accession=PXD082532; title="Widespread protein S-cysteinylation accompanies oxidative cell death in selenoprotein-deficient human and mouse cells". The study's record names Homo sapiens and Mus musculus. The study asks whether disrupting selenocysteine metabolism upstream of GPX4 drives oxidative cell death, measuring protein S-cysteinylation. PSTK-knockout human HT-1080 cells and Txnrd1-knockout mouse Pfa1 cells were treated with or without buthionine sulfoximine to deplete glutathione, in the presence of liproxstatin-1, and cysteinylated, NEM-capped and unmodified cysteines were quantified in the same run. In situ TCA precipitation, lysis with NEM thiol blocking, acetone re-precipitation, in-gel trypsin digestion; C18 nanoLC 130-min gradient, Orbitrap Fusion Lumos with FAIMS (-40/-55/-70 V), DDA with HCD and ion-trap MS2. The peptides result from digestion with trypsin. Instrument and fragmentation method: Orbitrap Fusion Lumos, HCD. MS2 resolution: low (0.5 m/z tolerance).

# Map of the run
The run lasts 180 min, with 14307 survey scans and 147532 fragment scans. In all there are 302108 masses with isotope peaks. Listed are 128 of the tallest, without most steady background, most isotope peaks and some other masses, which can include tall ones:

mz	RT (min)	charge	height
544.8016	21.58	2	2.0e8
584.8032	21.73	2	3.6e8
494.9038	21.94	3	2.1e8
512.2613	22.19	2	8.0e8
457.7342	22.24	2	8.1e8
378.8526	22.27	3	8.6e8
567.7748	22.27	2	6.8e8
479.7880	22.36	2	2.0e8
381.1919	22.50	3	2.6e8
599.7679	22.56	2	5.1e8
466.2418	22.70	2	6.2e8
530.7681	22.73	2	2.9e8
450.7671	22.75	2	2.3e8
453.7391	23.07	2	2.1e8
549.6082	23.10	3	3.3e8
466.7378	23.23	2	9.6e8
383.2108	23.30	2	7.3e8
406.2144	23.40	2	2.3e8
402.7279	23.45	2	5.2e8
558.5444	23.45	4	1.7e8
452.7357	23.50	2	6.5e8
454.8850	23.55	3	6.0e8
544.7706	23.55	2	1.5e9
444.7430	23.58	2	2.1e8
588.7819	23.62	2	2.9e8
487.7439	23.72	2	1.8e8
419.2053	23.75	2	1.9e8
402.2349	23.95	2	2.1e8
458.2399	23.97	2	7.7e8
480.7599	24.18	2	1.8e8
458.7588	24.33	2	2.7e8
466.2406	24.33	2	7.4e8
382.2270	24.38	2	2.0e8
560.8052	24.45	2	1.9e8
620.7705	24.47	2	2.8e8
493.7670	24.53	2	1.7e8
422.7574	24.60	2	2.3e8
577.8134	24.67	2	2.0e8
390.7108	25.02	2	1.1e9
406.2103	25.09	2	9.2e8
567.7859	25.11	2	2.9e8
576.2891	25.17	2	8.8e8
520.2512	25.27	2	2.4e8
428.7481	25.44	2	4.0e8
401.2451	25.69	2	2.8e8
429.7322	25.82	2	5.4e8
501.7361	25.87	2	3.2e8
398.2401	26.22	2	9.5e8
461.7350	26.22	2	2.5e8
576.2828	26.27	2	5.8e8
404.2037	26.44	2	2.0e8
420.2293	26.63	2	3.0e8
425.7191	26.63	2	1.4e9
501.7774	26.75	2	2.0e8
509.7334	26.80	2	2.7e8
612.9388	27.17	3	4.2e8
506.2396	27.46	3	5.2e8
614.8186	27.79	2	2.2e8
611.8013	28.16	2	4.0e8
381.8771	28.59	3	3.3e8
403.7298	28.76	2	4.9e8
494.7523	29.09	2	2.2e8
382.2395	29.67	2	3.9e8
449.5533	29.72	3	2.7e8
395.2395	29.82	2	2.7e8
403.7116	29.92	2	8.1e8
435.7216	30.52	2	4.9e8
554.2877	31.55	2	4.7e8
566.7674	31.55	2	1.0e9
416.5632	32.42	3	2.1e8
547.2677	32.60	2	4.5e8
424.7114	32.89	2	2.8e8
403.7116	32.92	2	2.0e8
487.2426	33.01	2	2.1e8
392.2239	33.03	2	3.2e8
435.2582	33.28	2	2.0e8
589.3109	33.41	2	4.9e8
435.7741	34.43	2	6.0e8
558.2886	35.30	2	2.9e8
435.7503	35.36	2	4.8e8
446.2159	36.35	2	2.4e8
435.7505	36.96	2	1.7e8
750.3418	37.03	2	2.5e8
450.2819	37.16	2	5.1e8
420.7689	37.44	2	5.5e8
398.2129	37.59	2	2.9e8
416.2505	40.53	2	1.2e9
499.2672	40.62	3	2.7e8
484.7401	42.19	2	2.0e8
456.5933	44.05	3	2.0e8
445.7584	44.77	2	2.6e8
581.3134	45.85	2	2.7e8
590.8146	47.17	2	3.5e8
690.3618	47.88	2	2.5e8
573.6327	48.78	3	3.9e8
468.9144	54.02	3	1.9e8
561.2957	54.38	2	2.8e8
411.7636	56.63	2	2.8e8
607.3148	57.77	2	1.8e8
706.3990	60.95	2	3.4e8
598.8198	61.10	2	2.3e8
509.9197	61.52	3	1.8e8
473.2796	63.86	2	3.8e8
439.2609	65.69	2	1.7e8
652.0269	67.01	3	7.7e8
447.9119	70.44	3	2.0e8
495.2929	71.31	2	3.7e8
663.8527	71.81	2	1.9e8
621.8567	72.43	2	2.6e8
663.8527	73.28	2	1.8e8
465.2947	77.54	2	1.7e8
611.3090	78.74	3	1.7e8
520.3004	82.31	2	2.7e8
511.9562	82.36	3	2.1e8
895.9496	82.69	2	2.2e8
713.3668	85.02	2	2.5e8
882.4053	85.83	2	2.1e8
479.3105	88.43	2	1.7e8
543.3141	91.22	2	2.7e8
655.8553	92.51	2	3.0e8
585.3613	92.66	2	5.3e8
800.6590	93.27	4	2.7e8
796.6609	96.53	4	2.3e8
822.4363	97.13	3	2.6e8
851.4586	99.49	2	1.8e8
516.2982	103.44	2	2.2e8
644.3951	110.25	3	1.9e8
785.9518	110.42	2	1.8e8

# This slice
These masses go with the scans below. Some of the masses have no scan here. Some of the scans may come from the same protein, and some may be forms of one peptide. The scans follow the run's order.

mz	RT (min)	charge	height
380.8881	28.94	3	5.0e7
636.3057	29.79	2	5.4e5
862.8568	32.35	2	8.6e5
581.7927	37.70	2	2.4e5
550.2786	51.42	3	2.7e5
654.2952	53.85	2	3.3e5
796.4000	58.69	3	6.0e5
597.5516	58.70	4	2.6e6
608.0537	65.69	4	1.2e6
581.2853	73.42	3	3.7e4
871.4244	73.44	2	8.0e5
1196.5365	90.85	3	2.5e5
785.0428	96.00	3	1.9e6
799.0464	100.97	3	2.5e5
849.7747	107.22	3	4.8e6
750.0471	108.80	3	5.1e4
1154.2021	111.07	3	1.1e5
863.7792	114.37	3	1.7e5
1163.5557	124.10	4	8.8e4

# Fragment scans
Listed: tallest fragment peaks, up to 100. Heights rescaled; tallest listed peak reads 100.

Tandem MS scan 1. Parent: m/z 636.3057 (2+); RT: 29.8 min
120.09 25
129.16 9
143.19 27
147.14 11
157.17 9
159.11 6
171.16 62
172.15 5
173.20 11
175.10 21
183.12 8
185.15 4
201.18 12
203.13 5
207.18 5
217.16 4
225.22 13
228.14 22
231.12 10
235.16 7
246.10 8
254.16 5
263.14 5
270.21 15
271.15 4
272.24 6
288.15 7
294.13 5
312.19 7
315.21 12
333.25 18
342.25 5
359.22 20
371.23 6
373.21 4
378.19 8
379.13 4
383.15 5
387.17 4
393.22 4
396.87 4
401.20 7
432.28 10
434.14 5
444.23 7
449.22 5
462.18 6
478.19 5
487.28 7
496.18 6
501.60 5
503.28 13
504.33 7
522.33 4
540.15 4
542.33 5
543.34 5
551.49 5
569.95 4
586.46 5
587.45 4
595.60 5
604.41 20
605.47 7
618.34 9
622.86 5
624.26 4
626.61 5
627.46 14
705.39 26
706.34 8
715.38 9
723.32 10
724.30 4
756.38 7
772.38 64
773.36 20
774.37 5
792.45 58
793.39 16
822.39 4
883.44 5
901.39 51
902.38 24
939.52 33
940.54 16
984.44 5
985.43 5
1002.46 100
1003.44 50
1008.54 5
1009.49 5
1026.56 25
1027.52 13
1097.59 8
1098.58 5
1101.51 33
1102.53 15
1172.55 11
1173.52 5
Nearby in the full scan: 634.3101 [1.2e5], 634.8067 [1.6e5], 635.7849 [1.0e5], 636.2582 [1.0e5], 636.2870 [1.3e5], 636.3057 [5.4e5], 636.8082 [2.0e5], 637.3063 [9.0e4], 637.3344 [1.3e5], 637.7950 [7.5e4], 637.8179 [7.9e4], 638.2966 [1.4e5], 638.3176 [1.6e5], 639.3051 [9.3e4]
ID: VAVTEGC(nem)QPSR, 0.99
Marked peaks: 143.19 (a2) | 157.17 (y1-H2O) | 171.16 (b2) | 175.10 (y1) | 270.21 (b3) | 342.25 (y3-NH3) | 359.22 (y3) | 371.23 (b4) | 487.28 (y4) | 627.46 (parent-H2O++) | 715.38 (y5) | 772.38 (y6) | 773.36 (y6 isotope) | 883.44 (y7-H2O) | 901.39 (y7) | 902.38 (y7 isotope) | 984.44 (y8-H2O) | 1002.46 (y8) | 1003.44 (y8 isotope) | 1097.59 (b10) | 1098.58 (b10 isotope) | 1101.51 (y9) | 1102.53 (y9 isotope) | 1172.55 (y10) | 1173.52 (y10 isotope)

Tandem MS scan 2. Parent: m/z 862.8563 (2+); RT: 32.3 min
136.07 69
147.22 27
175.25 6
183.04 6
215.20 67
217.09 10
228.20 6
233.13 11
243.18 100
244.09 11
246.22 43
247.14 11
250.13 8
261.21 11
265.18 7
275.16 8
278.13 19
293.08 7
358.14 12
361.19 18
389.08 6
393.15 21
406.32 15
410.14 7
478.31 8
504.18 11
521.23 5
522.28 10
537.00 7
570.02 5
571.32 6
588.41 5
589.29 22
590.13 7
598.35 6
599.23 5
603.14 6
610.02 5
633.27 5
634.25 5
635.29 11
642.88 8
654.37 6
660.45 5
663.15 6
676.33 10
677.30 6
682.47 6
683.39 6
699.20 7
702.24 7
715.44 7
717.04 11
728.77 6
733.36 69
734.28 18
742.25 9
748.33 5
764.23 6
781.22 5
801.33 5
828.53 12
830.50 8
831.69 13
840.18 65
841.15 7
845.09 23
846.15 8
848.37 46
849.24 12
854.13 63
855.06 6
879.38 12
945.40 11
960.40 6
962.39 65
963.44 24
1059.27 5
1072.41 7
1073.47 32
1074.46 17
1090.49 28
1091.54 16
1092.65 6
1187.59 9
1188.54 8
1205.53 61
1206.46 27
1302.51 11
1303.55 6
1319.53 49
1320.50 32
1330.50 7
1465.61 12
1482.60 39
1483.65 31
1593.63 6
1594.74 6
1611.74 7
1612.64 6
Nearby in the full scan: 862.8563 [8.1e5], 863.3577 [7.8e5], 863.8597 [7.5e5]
ID: IEYNDQNDGSC(nem)DVK, 0.99
Marked peaks: 136.07 (Y immonium) | 147.22 (y1) | 215.20 (a2) | 228.20 (y2-H2O) | 243.18 (b2) | 246.22 (y2) | 361.19 (y3) | 406.32 (b3) | 571.32 (y4-H2O) | 589.29 (y4) | 590.13 (y4 isotope) | 635.29 (b5) | 660.45 (y11++) | 676.33 (y5) | 677.30 (y5 isotope) | 715.44 (y6-H2O) | 733.36 (y6) | 734.28 (y6 isotope) | 848.37 (y7) | 849.24 (y7 isotope) | 854.13 (parent-H2O++) | 945.40 (y8-NH3) | 962.39 (y8) | 963.44 (y8 isotope) | 1072.41 (y9-H2O) | 1073.47 (y9-NH3) | 1074.46 (y9-NH3 isotope) | 1090.49 (y9) | 1091.54 (y9 isotope) | 1187.59 (y10-H2O) | 1205.53 (y10) | 1206.46 (y10 isotope) | 1302.51 (y11-NH3) | 1303.55 (y11-NH3 isotope) | 1319.53 (y11) | 1320.50 (y11 isotope) | 1465.61 (y12-NH3) | 1482.60 (y12) | 1483.65 (y12 isotope) | 1593.63 (y13-H2O) | 1594.74 (y13-H2O isotope) | 1611.74 (y13) | 1612.64 (y13 isotope)

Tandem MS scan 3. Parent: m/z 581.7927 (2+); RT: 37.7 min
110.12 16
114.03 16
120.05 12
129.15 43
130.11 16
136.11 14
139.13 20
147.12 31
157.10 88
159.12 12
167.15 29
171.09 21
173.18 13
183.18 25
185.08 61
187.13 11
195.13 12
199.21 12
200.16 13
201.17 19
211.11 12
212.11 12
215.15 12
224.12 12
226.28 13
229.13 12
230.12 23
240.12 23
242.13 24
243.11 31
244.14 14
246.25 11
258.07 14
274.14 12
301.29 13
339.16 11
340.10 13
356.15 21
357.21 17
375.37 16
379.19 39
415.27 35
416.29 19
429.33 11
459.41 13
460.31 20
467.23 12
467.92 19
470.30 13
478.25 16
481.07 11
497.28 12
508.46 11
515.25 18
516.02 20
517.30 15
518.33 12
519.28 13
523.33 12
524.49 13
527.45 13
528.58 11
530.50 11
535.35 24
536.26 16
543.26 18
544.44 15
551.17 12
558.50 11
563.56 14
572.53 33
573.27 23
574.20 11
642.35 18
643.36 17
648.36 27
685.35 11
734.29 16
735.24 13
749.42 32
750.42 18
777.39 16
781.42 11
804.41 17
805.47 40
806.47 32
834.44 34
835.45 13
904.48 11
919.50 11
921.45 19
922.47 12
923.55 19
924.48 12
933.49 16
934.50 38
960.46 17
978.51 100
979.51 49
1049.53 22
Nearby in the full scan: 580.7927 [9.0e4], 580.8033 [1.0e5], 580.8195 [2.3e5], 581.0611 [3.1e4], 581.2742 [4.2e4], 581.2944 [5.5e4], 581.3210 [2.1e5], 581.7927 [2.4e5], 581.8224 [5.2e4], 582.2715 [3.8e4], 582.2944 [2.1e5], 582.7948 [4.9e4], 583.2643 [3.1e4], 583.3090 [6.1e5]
ID: (ac)-AAGSGELGVTMK, 0.85
Marked peaks: 114.03 (b1) | 129.15 (y1-H2O) | 147.12 (y1) | 157.10 (a2) | 167.15 (b2-H2O) | 185.08 (b2) | 224.12 (b3-H2O) | 242.13 (b3) | 379.19 (y3) | 460.31 (y4-H2O) | 478.25 (y4) | 515.25 (b6) | 517.30 (y5-H2O) | 535.35 (y5) | 572.53 (parent-H2O++) | 648.36 (y6) | 685.35 (b8) | 777.39 (y7) | 834.44 (y8) | 835.45 (y8 isotope) | 904.48 (y9-NH3) | 921.45 (y9) | 922.47 (y9 isotope) | 960.46 (y10-H2O) | 978.51 (y10) | 979.51 (y10 isotope) | 1049.53 (y11)

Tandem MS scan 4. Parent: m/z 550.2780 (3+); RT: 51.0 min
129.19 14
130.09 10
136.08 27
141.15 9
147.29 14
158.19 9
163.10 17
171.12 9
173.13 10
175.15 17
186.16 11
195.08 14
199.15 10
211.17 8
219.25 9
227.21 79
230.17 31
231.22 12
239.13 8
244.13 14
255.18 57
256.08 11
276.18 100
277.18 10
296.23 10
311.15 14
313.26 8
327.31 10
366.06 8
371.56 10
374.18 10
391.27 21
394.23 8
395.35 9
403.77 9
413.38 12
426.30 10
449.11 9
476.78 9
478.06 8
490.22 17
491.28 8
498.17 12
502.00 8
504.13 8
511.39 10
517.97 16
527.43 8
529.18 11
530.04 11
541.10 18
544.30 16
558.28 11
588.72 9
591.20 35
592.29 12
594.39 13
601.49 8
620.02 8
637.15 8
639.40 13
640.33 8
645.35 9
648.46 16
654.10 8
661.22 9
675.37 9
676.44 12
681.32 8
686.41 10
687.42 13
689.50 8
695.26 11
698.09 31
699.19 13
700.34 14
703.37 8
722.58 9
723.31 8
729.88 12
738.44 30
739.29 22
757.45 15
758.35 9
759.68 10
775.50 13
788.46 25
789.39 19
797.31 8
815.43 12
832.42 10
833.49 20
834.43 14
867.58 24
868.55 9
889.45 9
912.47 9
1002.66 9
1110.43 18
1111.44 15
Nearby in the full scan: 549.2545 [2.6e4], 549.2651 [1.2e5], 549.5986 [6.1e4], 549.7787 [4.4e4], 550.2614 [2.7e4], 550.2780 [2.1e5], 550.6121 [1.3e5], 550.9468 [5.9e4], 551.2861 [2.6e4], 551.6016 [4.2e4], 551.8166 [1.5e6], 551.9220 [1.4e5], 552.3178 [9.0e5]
ID: (+26)-VEVGKDQEFTVDTR, 0.85
Marked peaks: 175.15 (y1) | 227.21 (a2) | 255.18 (b2) | 276.18 (y2) | 391.27 (y3) | 490.22 (y4) | 498.17 (y8++) | 530.04 (b9++) | 591.20 (y5) | 592.29 (y5 isotope) | 620.02 (y10++) | 648.46 (y11++) | 687.42 (b12++) | 698.09 (y12++) | 738.44 (y6) | 867.58 (y7) | 868.55 (y7 isotope) | 1110.43 (y9) | 1111.44 (y9 isotope)

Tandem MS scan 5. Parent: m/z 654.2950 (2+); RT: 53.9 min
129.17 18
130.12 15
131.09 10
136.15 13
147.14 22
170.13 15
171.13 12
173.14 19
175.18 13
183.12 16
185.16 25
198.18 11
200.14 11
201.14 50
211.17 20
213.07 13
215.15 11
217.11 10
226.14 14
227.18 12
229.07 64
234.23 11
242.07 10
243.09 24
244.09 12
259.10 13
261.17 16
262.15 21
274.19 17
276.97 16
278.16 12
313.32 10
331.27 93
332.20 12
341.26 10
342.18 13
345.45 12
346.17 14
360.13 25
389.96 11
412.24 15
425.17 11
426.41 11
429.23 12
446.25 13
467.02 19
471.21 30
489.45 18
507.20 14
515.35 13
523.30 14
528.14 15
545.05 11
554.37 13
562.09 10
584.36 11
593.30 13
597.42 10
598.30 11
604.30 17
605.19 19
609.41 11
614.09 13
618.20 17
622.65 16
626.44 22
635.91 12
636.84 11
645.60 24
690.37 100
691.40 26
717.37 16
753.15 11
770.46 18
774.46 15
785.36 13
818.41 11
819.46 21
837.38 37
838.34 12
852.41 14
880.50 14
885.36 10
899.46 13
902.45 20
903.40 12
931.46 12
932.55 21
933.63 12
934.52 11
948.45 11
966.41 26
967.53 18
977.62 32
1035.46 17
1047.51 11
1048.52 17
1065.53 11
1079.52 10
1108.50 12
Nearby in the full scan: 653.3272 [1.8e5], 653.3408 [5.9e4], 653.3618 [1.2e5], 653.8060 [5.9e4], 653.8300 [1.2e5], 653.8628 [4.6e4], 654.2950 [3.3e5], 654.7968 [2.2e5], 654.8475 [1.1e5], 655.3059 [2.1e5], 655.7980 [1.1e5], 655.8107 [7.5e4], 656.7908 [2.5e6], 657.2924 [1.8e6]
ID: (ac)-ADIEM(ox)PFDPSK, 0.90
Marked peaks: 147.14 (y1) | 201.14 (a2) | 211.17 (b2-H2O) | 217.11 (y2-NH3) | 229.07 (b2) | 234.23 (y2) | 331.27 (y3) | 342.18 (b3) | 429.23 (y4-NH3) | 446.25 (y4) | 471.21 (b4) | 593.30 (y5) | 618.20 (b5) | 645.60 (parent-H2O++) | 690.37 (y6) | 691.40 (y6 isotope) | 837.38 (y7) | 838.34 (y7 isotope) | 948.45 (y8-H2O) | 966.41 (y8) | 967.53 (y8 isotope) | 1079.52 (y9)

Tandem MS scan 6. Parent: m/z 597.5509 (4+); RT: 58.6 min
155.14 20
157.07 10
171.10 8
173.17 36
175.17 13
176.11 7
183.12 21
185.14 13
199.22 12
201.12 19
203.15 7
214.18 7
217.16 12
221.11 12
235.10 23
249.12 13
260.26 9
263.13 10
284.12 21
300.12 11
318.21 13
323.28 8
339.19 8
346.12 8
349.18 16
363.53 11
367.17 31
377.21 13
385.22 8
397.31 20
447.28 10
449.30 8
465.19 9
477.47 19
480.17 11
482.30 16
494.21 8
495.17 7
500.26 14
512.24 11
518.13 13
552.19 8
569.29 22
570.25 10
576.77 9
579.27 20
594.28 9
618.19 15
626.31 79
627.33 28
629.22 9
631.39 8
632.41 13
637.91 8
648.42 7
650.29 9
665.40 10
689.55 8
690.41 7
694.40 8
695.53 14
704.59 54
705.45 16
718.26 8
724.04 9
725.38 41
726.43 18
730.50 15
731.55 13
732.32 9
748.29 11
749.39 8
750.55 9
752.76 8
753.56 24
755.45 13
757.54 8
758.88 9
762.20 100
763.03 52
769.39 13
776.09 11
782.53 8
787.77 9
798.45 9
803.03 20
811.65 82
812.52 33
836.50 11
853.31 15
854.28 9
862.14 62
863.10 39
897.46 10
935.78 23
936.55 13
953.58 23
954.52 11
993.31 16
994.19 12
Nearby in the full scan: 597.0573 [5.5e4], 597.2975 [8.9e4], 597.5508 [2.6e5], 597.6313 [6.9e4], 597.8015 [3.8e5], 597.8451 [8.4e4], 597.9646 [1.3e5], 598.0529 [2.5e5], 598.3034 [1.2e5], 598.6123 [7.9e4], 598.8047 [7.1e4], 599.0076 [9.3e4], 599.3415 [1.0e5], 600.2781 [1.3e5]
ID: EATTDFTVDSRPLTQVGGDHIK, 0.99
Marked peaks: 173.17 (a2) | 201.12 (b2) | 260.26 (y2) | 284.12 (b3-H2O) | 385.22 (b4-H2O) | 397.31 (y3) | 512.24 (y4) | 518.13 (b5) | 552.19 (y5-NH3) | 569.29 (y5) | 570.25 (y5 isotope) | 626.31 (y6) | 627.33 (y6 isotope) | 704.59 (y13++) | 725.38 (y7) | 726.43 (y7 isotope) | 748.29 (b7-H2O) | 762.20 (y14++) | 811.65 (y15++) | 862.14 (y16++) | 954.52 (y9)

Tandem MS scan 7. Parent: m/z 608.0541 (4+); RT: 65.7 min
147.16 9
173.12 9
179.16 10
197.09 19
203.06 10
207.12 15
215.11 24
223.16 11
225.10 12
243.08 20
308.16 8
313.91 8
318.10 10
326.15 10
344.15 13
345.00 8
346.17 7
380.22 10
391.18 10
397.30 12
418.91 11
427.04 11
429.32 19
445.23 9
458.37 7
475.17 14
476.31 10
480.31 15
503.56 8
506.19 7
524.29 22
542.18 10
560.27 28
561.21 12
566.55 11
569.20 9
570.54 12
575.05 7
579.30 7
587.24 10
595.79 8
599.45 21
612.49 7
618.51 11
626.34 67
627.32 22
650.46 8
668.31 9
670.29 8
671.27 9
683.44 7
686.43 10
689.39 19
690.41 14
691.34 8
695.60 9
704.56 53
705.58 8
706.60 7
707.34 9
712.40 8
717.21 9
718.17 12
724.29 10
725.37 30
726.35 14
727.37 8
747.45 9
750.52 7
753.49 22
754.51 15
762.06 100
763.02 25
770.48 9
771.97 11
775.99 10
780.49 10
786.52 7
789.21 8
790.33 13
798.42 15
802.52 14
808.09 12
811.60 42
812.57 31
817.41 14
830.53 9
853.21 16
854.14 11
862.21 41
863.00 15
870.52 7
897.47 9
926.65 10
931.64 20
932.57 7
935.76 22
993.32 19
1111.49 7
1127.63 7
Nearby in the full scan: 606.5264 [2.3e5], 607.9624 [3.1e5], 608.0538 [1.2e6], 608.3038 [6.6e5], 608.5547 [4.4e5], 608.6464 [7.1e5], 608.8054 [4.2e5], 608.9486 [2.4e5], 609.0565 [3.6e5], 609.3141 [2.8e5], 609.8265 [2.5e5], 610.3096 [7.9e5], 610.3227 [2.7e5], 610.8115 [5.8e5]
Compared with scan 6, this peptide measures about 42.01 Da heavier. Shared peaks include that scan's y3, y5, y6, y7, y13++, y14++, y15++ and y16++. Moved by the same mass: scan 6's b2 to 243.08, b5 to 560.27.
ID: (ac)-EATTDFTVDSRPLTQVGGDHIK, 0.80
Marked peaks: 147.16 (y1) | 215.11 (a2) | 225.10 (b2-H2O) | 243.08 (b2) | 326.15 (b3-H2O) | 344.15 (b3) | 380.22 (y3-NH3) | 397.30 (y3) | 445.23 (b4) | 542.18 (b5-H2O) | 560.27 (b5) | 561.21 (b5 isotope) | 569.20 (y5) | 575.05 (y16+++) | 626.34 (y6) | 627.32 (y6 isotope) | 704.56 (y13++) | 707.34 (b6 or y7-H2O) | 725.37 (y7) | 726.35 (y7 isotope) | 762.06 (y14++) | 790.33 (b7-H2O) | 811.60 (y15++) | 862.21 (y16++) | 935.76 (y17++)

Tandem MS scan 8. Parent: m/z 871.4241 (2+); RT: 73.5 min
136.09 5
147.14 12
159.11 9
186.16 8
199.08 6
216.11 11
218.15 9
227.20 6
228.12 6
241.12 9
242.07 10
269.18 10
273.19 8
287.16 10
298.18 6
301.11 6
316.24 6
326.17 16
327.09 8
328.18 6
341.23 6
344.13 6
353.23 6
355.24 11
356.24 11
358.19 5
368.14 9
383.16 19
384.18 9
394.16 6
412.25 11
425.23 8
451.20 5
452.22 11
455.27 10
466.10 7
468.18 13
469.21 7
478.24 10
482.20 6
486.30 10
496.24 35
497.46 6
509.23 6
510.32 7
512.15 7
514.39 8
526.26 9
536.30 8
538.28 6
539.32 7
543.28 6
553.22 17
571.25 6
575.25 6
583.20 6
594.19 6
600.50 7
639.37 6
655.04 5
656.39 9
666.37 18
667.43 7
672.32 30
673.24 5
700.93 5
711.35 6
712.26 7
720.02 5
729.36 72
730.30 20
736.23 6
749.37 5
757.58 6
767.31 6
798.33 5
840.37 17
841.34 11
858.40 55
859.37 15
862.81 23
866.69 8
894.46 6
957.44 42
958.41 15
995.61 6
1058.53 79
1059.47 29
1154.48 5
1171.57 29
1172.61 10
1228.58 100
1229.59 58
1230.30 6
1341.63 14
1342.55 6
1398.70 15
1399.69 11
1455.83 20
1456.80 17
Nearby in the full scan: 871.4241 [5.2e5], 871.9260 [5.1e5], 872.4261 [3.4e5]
ID: GAGTGGLGLTVEGPC(nem)EAK, 0.99
Marked peaks: 147.14 (y1) | 186.16 (b3) | 218.15 (y2) | 269.18 (b4-H2O) | 287.16 (b4) | 316.24 (a5) | 326.17 (b5-H2O) | 344.13 (b5) | 383.16 (b6-H2O) | 486.30 (a7) | 496.24 (b7-H2O) | 514.39 (b7) | 543.28 (a8) | 553.22 (b8-H2O) | 571.25 (b8) | 575.25 (y4) | 656.39 (a9) | 666.37 (b9-H2O) | 667.43 (b9-H2O isotope) | 672.32 (y5) | 673.24 (y5 isotope) | 711.35 (y6-H2O) | 712.26 (y6-NH3) | 729.36 (y6) | 730.30 (y6 isotope) | 840.37 (y7-H2O) | 858.40 (y7) | 859.37 (y7 isotope) | 957.44 (y8) | 958.41 (y8 isotope) | 995.61 (b12-H2O) | 1058.53 (y9) | 1059.47 (y9 isotope) | 1154.48 (y10-NH3) | 1171.57 (y10) | 1172.61 (y10 isotope) | 1228.58 (y11) | 1229.59 (y11 isotope) | 1341.63 (y12) | 1342.55 (y12 isotope) | 1398.70 (y13) | 1399.69 (y13 isotope) | 1455.83 (y14) | 1456.80 (y14 isotope)

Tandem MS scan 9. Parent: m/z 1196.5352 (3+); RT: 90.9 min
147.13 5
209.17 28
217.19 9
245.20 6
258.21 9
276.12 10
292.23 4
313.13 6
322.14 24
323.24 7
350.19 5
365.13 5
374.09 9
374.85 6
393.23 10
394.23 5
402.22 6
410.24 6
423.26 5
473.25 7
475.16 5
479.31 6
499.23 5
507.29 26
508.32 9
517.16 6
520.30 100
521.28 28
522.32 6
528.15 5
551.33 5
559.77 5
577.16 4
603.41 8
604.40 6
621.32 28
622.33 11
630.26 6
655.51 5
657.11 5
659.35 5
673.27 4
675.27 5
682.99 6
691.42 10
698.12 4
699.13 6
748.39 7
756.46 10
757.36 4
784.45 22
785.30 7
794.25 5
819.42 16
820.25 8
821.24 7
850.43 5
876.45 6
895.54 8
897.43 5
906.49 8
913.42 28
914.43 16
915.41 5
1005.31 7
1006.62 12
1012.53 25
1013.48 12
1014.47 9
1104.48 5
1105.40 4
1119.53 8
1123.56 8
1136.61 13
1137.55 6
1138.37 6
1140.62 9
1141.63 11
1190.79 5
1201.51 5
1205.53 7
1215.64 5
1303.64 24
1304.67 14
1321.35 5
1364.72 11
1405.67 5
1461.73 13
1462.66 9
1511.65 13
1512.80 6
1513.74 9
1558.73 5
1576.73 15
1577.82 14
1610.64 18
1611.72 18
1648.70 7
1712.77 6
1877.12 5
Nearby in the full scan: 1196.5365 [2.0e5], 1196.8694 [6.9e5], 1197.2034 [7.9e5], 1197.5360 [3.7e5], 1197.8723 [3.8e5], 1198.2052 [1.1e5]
ID: AHIANPSGASTEC(nem)FVTDNADGTYQVEYTPFEK, 0.99
Marked peaks: 147.13 (y1) | 209.17 (b2) | 258.21 (y2-H2O) | 276.12 (y2) | 322.14 (b3) | 393.23 (b4) | 410.24 (b9++) | 423.26 (y3) | 479.31 (a5) | 507.29 (b5) | 508.32 (b5 isotope) | 520.30 (y4) | 521.28 (y4 isotope) | 603.41 (y5-H2O) | 621.32 (y5) | 622.33 (y5 isotope) | 673.27 (b7-H2O) | 682.99 (b13++) | 691.42 (b7) | 748.39 (b8) | 756.46 (b14++) | 784.45 (y6) | 785.30 (y6 isotope) | 819.42 (b9) | 820.25 (b9 isotope) | 906.49 (b10) | 913.42 (y7) | 914.43 (y7 isotope) | 1006.62 (b19++) | 1012.53 (y8) | 1013.48 (y8 isotope) | 1119.53 (b12-NH3) | 1123.56 (y9-NH3) | 1136.61 (b12) | 1137.55 (b12 isotope) | 1140.62 (y9) | 1215.64 (b23-H2O++) | 1303.64 (y10) | 1304.67 (y10 isotope) | 1364.72 (b13) | 1461.73 (y12) | 1462.66 (y12 isotope) | 1511.65 (b14) | 1512.80 (b14 isotope) | 1558.73 (y13-H2O) | 1576.73 (y13) | 1577.82 (y13 isotope) | 1610.64 (b15) | 1611.72 (b15 isotope)

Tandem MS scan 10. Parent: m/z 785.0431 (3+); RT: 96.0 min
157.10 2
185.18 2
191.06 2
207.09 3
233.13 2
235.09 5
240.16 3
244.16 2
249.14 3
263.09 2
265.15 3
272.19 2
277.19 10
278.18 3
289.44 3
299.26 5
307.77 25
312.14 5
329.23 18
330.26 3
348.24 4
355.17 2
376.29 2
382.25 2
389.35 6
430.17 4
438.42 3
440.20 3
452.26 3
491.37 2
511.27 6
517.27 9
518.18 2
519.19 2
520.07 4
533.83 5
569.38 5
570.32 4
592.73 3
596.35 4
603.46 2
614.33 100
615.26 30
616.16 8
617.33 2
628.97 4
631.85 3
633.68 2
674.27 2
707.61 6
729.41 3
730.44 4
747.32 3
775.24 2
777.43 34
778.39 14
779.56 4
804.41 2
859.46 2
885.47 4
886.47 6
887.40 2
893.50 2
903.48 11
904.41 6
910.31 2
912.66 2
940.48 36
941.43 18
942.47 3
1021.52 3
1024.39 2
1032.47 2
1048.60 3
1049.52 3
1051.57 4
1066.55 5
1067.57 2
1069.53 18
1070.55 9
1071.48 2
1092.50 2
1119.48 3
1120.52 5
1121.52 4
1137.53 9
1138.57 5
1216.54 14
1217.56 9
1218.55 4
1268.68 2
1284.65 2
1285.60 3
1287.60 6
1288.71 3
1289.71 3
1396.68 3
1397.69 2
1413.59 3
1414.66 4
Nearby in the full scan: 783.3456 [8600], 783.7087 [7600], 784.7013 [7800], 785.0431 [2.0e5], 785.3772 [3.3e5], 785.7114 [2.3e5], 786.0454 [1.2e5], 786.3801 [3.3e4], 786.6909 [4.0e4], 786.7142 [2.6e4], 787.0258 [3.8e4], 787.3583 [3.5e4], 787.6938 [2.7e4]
ID: QKDFLDGVYAFEYYPSTPGR, 0.99
Marked peaks: 157.10 (y1-H2O) | 240.16 (b2-NH3) | 307.77 (y6++ or b5-H2O++) | 312.14 (y3-NH3) | 329.23 (y3) | 355.17 (b3-NH3) | 430.17 (y4) | 452.26 (b8++) | 517.27 (y5) | 518.18 (y5 isotope) | 519.19 (b4) | 569.38 (b10++) | 596.35 (y6-H2O) | 614.33 (y6) | 615.26 (y6 isotope) | 729.41 (b6-H2O) | 747.32 (b6) | 777.43 (y7) | 778.39 (y7 isotope) | 804.41 (b7) | 885.47 (b8-H2O) | 886.47 (b8-NH3) | 887.40 (b8-NH3 isotope) | 903.48 (b8) | 904.41 (b8 isotope) | 940.48 (y8) | 941.43 (y8 isotope) | 1066.55 (b9) | 1067.57 (b9 isotope) | 1069.53 (y9) | 1070.55 (y9 isotope) | 1137.53 (b10) | 1138.57 (b10 isotope) | 1216.54 (y10) | 1217.56 (y10 isotope) | 1284.65 (b11) | 1287.60 (y11) | 1288.71 (y11 isotope) | 1413.59 (b12) | 1414.66 (b12 isotope)

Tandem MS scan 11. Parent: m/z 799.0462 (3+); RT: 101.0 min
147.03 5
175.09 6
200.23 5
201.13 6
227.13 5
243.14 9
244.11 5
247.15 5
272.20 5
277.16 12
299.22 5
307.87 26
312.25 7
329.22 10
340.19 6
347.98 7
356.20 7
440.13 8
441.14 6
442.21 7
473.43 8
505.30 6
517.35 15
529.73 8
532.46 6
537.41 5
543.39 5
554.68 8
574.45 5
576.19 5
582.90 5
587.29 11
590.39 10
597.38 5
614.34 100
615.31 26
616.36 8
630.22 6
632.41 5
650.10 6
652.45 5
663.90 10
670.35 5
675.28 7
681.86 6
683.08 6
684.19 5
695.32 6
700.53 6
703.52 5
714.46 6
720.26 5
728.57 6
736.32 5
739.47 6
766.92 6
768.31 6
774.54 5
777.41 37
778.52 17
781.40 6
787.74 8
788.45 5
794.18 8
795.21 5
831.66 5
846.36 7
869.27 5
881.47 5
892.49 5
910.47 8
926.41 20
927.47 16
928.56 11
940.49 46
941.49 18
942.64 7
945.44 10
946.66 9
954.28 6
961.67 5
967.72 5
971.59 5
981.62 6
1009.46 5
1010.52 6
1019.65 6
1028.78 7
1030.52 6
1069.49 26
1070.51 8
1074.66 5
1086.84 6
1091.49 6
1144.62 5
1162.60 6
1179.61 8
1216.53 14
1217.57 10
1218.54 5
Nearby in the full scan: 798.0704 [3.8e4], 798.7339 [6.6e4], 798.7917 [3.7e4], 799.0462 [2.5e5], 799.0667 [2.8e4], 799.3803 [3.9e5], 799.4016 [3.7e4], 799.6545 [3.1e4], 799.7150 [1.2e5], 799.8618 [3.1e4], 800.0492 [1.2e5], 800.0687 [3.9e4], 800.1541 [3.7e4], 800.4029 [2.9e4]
ID: (ac)-QKDFLDGVYAFEYYPSTPGR, 0.25
Marked peaks: 175.09 (y1) | 299.22 (b2) | 307.87 (y6++) | 329.22 (y3) | 473.43 (b8++) | 517.35 (y5) | 590.39 (b10++) | 614.34 (y6) | 615.31 (y6 isotope) | 663.90 (b11++) | 777.41 (y7) | 778.52 (y7 isotope) | 846.36 (b7) | 940.49 (y8) | 941.49 (y8 isotope) | 945.44 (b8) | 1069.49 (y9) | 1070.51 (y9 isotope) | 1091.49 (b9-NH3) | 1179.61 (b10) | 1216.53 (y10) | 1217.57 (y10 isotope)

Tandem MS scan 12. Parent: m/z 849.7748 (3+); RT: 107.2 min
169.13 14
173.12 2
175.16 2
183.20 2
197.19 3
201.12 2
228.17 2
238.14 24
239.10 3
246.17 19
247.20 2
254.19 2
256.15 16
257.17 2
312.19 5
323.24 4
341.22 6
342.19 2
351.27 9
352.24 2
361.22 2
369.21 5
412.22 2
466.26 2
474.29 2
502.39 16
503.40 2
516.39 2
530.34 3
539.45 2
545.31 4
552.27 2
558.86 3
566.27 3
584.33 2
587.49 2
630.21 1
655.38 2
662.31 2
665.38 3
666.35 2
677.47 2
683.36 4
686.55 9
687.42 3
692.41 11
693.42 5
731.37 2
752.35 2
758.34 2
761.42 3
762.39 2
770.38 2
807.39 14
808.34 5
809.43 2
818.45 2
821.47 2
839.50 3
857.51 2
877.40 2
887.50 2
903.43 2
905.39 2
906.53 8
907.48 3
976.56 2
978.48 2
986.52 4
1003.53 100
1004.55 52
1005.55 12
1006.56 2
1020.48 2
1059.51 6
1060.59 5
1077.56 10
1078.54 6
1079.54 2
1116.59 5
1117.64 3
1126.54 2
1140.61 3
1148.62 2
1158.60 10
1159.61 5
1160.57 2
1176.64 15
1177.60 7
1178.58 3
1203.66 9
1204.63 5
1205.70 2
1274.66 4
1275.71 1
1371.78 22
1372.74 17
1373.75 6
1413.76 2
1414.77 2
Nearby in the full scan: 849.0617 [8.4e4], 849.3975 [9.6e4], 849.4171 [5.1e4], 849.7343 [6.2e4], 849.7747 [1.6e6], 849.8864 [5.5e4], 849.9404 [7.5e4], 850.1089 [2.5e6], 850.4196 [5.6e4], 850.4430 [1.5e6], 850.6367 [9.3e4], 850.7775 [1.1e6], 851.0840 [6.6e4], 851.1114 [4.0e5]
ID: VTASGPGLSSYGVPASLPVDFAIDAR, 0.99
Marked peaks: 173.12 (a2) | 175.16 (y1) | 183.20 (b2-H2O) | 201.12 (b2) | 246.17 (y2) | 254.19 (b3-H2O) | 341.22 (b4-H2O) | 361.22 (y3) | 474.29 (y4) | 502.39 (y9++) | 545.31 (y5) | 558.86 (y10++) | 665.38 (b8-H2O) | 683.36 (b8) | 686.55 (y13++) | 692.41 (y6) | 693.42 (y6 isotope) | 770.38 (b9) | 807.39 (y7) | 808.34 (y7 isotope) | 839.50 (b10-H2O) | 906.53 (y8) | 907.48 (y8 isotope) | 986.52 (y9-NH3) | 1003.53 (y9) | 1004.55 (y9 isotope) | 1020.48 (b11) | 1059.51 (b12-H2O) | 1060.59 (b12-H2O isotope) | 1077.56 (b12) | 1078.54 (b12 isotope) | 1116.59 (y10) | 1117.64 (y10 isotope) | 1158.60 (b13-H2O) | 1159.61 (b13-H2O isotope) | 1176.64 (b13) | 1177.60 (b13 isotope) | 1203.66 (y11) | 1204.63 (y11 isotope) | 1274.66 (y12) | 1275.71 (y12 isotope) | 1371.78 (y13) | 1372.74 (y13 isotope)

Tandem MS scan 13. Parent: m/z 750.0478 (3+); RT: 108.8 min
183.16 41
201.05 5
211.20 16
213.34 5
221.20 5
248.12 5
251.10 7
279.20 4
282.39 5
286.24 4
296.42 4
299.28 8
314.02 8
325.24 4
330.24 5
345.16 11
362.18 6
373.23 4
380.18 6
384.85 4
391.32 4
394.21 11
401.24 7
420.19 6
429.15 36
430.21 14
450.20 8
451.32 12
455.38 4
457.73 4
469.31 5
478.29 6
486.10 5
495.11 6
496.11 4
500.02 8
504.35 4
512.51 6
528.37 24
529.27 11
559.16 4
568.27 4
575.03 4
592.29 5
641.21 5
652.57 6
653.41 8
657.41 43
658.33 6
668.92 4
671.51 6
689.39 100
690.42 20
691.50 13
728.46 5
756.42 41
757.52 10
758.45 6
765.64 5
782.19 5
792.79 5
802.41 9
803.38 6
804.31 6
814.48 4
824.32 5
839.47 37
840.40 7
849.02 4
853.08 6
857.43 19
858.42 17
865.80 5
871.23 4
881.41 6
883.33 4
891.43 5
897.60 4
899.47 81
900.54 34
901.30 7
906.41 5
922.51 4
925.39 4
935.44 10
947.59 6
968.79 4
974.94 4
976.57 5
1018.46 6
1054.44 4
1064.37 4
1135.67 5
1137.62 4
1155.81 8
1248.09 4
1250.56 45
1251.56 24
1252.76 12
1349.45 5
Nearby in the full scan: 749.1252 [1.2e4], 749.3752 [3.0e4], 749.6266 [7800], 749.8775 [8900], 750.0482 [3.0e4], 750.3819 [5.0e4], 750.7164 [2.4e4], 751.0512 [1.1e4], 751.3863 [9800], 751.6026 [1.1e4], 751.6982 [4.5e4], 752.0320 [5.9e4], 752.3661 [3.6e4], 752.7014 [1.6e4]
ID: no reliable match

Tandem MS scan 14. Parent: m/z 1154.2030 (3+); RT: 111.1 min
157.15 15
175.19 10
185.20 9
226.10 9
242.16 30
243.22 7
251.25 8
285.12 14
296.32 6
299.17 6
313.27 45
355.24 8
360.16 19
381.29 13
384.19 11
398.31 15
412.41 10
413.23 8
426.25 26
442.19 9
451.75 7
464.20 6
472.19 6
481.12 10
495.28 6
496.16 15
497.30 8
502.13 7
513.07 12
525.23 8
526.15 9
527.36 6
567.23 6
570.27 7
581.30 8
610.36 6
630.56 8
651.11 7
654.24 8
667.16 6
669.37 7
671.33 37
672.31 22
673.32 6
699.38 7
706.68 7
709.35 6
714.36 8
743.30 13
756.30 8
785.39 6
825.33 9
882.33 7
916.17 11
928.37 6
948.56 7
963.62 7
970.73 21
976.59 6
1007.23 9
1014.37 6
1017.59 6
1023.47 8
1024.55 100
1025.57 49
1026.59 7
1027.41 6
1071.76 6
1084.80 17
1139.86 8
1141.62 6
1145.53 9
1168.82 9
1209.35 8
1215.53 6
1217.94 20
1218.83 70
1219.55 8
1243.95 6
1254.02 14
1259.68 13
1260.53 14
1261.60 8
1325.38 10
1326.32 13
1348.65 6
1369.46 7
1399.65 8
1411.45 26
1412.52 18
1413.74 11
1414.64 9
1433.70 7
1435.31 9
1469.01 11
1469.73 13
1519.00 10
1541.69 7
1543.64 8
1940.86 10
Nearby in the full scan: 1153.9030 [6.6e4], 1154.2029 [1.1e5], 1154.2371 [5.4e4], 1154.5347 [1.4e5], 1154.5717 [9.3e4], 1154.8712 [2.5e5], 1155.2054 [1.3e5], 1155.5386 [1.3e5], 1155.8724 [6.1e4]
ID: ALGALVDSC(nem)APGLC(nem)PDWESWDPQKPVDNAR, 0.99
Marked peaks: 175.19 (y1) | 185.20 (b2) | 242.16 (b3) | 313.27 (b4) | 360.16 (y3) | 398.31 (a5) | 426.25 (b5) | 464.20 (y8++) | 525.23 (b6) | 570.27 (y10++) | 671.33 (y6) | 699.38 (a8) | 709.35 (b8-H2O) | 970.73 (y16++) | 1024.55 (y9) | 1025.57 (y9 isotope) | 1084.80 (y17++) | 1217.94 (y20++) | 1218.83 (b21++) | 1254.02 (y21++) | 1411.45 (y23++) | 1435.31 (b25-H2O++) | 1469.01 (y24++) | 1541.69 (y13)

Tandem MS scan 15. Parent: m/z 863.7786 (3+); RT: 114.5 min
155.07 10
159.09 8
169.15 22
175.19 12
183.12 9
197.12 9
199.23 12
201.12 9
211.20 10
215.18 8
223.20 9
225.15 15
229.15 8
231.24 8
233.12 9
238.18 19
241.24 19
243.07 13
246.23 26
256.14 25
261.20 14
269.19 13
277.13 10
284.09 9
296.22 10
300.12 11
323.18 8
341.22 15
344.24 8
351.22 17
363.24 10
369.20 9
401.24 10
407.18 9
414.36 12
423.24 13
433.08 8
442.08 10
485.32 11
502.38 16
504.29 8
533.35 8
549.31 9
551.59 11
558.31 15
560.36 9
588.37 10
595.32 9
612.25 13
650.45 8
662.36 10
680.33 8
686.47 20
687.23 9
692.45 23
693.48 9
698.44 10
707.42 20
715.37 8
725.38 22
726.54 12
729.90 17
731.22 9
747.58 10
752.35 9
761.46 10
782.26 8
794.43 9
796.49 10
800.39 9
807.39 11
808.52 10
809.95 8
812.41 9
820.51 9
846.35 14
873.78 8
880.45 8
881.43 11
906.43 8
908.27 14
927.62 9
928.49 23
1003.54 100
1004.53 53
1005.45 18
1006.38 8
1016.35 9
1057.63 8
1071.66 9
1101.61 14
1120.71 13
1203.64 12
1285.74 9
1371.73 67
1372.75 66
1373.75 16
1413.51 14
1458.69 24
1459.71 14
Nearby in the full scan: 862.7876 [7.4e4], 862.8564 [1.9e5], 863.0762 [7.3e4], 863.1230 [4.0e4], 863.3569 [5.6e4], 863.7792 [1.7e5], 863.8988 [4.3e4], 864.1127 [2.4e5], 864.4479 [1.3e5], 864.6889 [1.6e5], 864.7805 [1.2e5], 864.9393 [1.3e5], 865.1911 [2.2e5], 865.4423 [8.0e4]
Relative to scan 12, this peptide measures about 42.01 Da heavier. The peaks in common include scan 12's y2, y6, y7, y8, y9, y11, y13 and y13++. Moved by the same mass: scan 12's b2 to 243.07, b8 to 725.38, b9 to 812.41.
ID: (ac)-VTASGPGLSSYGVPASLPVDFAIDAR, 0.80
Marked peaks: 175.19 (y1) | 215.18 (a2) | 225.15 (b2-H2O) | 229.15 (y2-NH3) | 243.07 (b2) | 246.23 (y2) | 296.22 (b3-H2O) | 401.24 (b4) | 612.25 (b7) | 686.47 (y13++) | 692.45 (y6) | 693.48 (y6 isotope) | 707.42 (b8-H2O) | 725.38 (b8) | 726.54 (b8 isotope) | 807.39 (y7) | 812.41 (b9) | 881.43 (b10-H2O) | 906.43 (y8) | 1003.54 (y9) | 1004.53 (y9 isotope) | 1203.64 (y11) | 1371.73 (y13) | 1372.75 (y13 isotope)

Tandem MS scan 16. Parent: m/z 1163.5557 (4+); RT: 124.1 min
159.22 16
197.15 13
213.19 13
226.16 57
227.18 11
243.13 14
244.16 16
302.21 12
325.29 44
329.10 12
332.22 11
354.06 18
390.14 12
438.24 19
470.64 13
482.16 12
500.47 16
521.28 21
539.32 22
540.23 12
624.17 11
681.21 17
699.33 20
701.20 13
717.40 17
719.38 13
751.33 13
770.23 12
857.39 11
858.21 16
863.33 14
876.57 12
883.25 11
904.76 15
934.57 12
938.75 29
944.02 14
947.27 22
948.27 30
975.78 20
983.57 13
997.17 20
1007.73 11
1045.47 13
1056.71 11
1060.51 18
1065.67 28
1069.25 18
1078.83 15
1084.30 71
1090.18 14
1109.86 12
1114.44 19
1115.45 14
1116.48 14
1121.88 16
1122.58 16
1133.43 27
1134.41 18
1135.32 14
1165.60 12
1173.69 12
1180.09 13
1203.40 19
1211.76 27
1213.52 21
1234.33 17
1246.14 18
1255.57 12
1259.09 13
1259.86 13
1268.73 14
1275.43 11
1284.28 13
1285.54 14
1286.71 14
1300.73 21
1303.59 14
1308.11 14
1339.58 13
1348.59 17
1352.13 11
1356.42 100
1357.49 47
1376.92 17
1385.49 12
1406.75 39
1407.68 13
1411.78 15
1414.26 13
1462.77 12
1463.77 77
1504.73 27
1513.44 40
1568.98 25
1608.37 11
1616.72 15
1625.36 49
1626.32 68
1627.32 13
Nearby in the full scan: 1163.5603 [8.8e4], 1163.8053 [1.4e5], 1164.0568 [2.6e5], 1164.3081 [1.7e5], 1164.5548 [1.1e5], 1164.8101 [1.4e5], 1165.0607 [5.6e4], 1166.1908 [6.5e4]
ID: (ac)-EAM(ox)QQADDWLGVPQVITPEEIIHPDVDEHSVMTYLSQFPK, 0.80
Marked peaks: 159.22 (W immonium) | 226.16 (y2-H2O) | 243.13 (b2) | 244.16 (y2) | 390.14 (b3) | 699.33 (b6-H2O) | 717.40 (b6) | 719.38 (y6) | 947.27 (b8) | 983.57 (y8) | 997.17 (y17++) | 1065.67 (y18++) | 1084.30 (y28+++ or b19++) | 1114.44 (y9) | 1115.45 (y9 isotope) | 1133.43 (b9) | 1134.41 (b9 isotope) | 1213.52 (y10) | 1285.54 (b11-H2O) | 1286.71 (b11-H2O isotope) | 1300.73 (y11) | 1303.59 (b11) | 1356.42 (y23++) | 1385.49 (b12-NH3) | 1406.75 (y24++) | 1625.36 (y28++)

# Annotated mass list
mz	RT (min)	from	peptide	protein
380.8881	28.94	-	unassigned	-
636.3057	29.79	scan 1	VAVTEGC(nem)QPSR	FLNB
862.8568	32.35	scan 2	IEYNDQNDGSC(nem)DVK	FLNB
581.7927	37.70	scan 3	(ac)-AAGSGELGVTMK	FLNB
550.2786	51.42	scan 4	(+26)-VEVGKDQEFTVDTR	FLNB
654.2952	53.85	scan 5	(ac)-ADIEM(ox)PFDPSK	FLNB
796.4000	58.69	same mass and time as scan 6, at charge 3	EATTDFTVDSRPLTQVGGDHIK	FLNB
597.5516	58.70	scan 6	EATTDFTVDSRPLTQVGGDHIK	FLNB
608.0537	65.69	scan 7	(ac)-EATTDFTVDSRPLTQVGGDHIK (uncertain)	FLNB, if the peptide is right
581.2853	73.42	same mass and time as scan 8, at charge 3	GAGTGGLGLTVEGPC(nem)EAK	FLNB (or a close relative)
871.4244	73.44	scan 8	GAGTGGLGLTVEGPC(nem)EAK	FLNB (or a close relative)
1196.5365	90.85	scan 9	AHIANPSGASTEC(nem)FVTDNADGTYQVEYTPFEK	FLNB
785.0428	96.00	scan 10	QKDFLDGVYAFEYYPSTPGR	FLNB
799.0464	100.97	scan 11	(ac)-QKDFLDGVYAFEYYPSTPGR (only a guess)	FLNB, if the peptide is right
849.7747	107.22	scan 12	VTASGPGLSSYGVPASLPVDFAIDAR	FLNB
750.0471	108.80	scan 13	unassigned	-
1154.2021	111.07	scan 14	ALGALVDSC(nem)APGLC(nem)PDWESWDPQKPVDNAR	FLNB
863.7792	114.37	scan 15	(ac)-VTASGPGLSSYGVPASLPVDFAIDAR (uncertain)	FLNB, if the peptide is right
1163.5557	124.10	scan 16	(ac)-EAM(ox)QQADDWLGVPQVITPEEIIHPDVDEHSVMTYLSQFPK (uncertain)	FLNB, if the peptide is right

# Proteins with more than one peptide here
- Scans 1, 2, 3, 4, 5, 6, 8, 9, 10, 12 and 14: 11 peptides of Filamin-B (FLNB, O75369, Homo sapiens). These scans cover residues 170-199, 481-492, 503-522, 594-607, 956-969, 1067-1084, 1125-1135, 1246-1299, 1320-1330 and 1520-1545 of its 2602 residues. 1 of the peptides could also come from a close relative. Scans 7, 11, 15 and 16 may belong here too.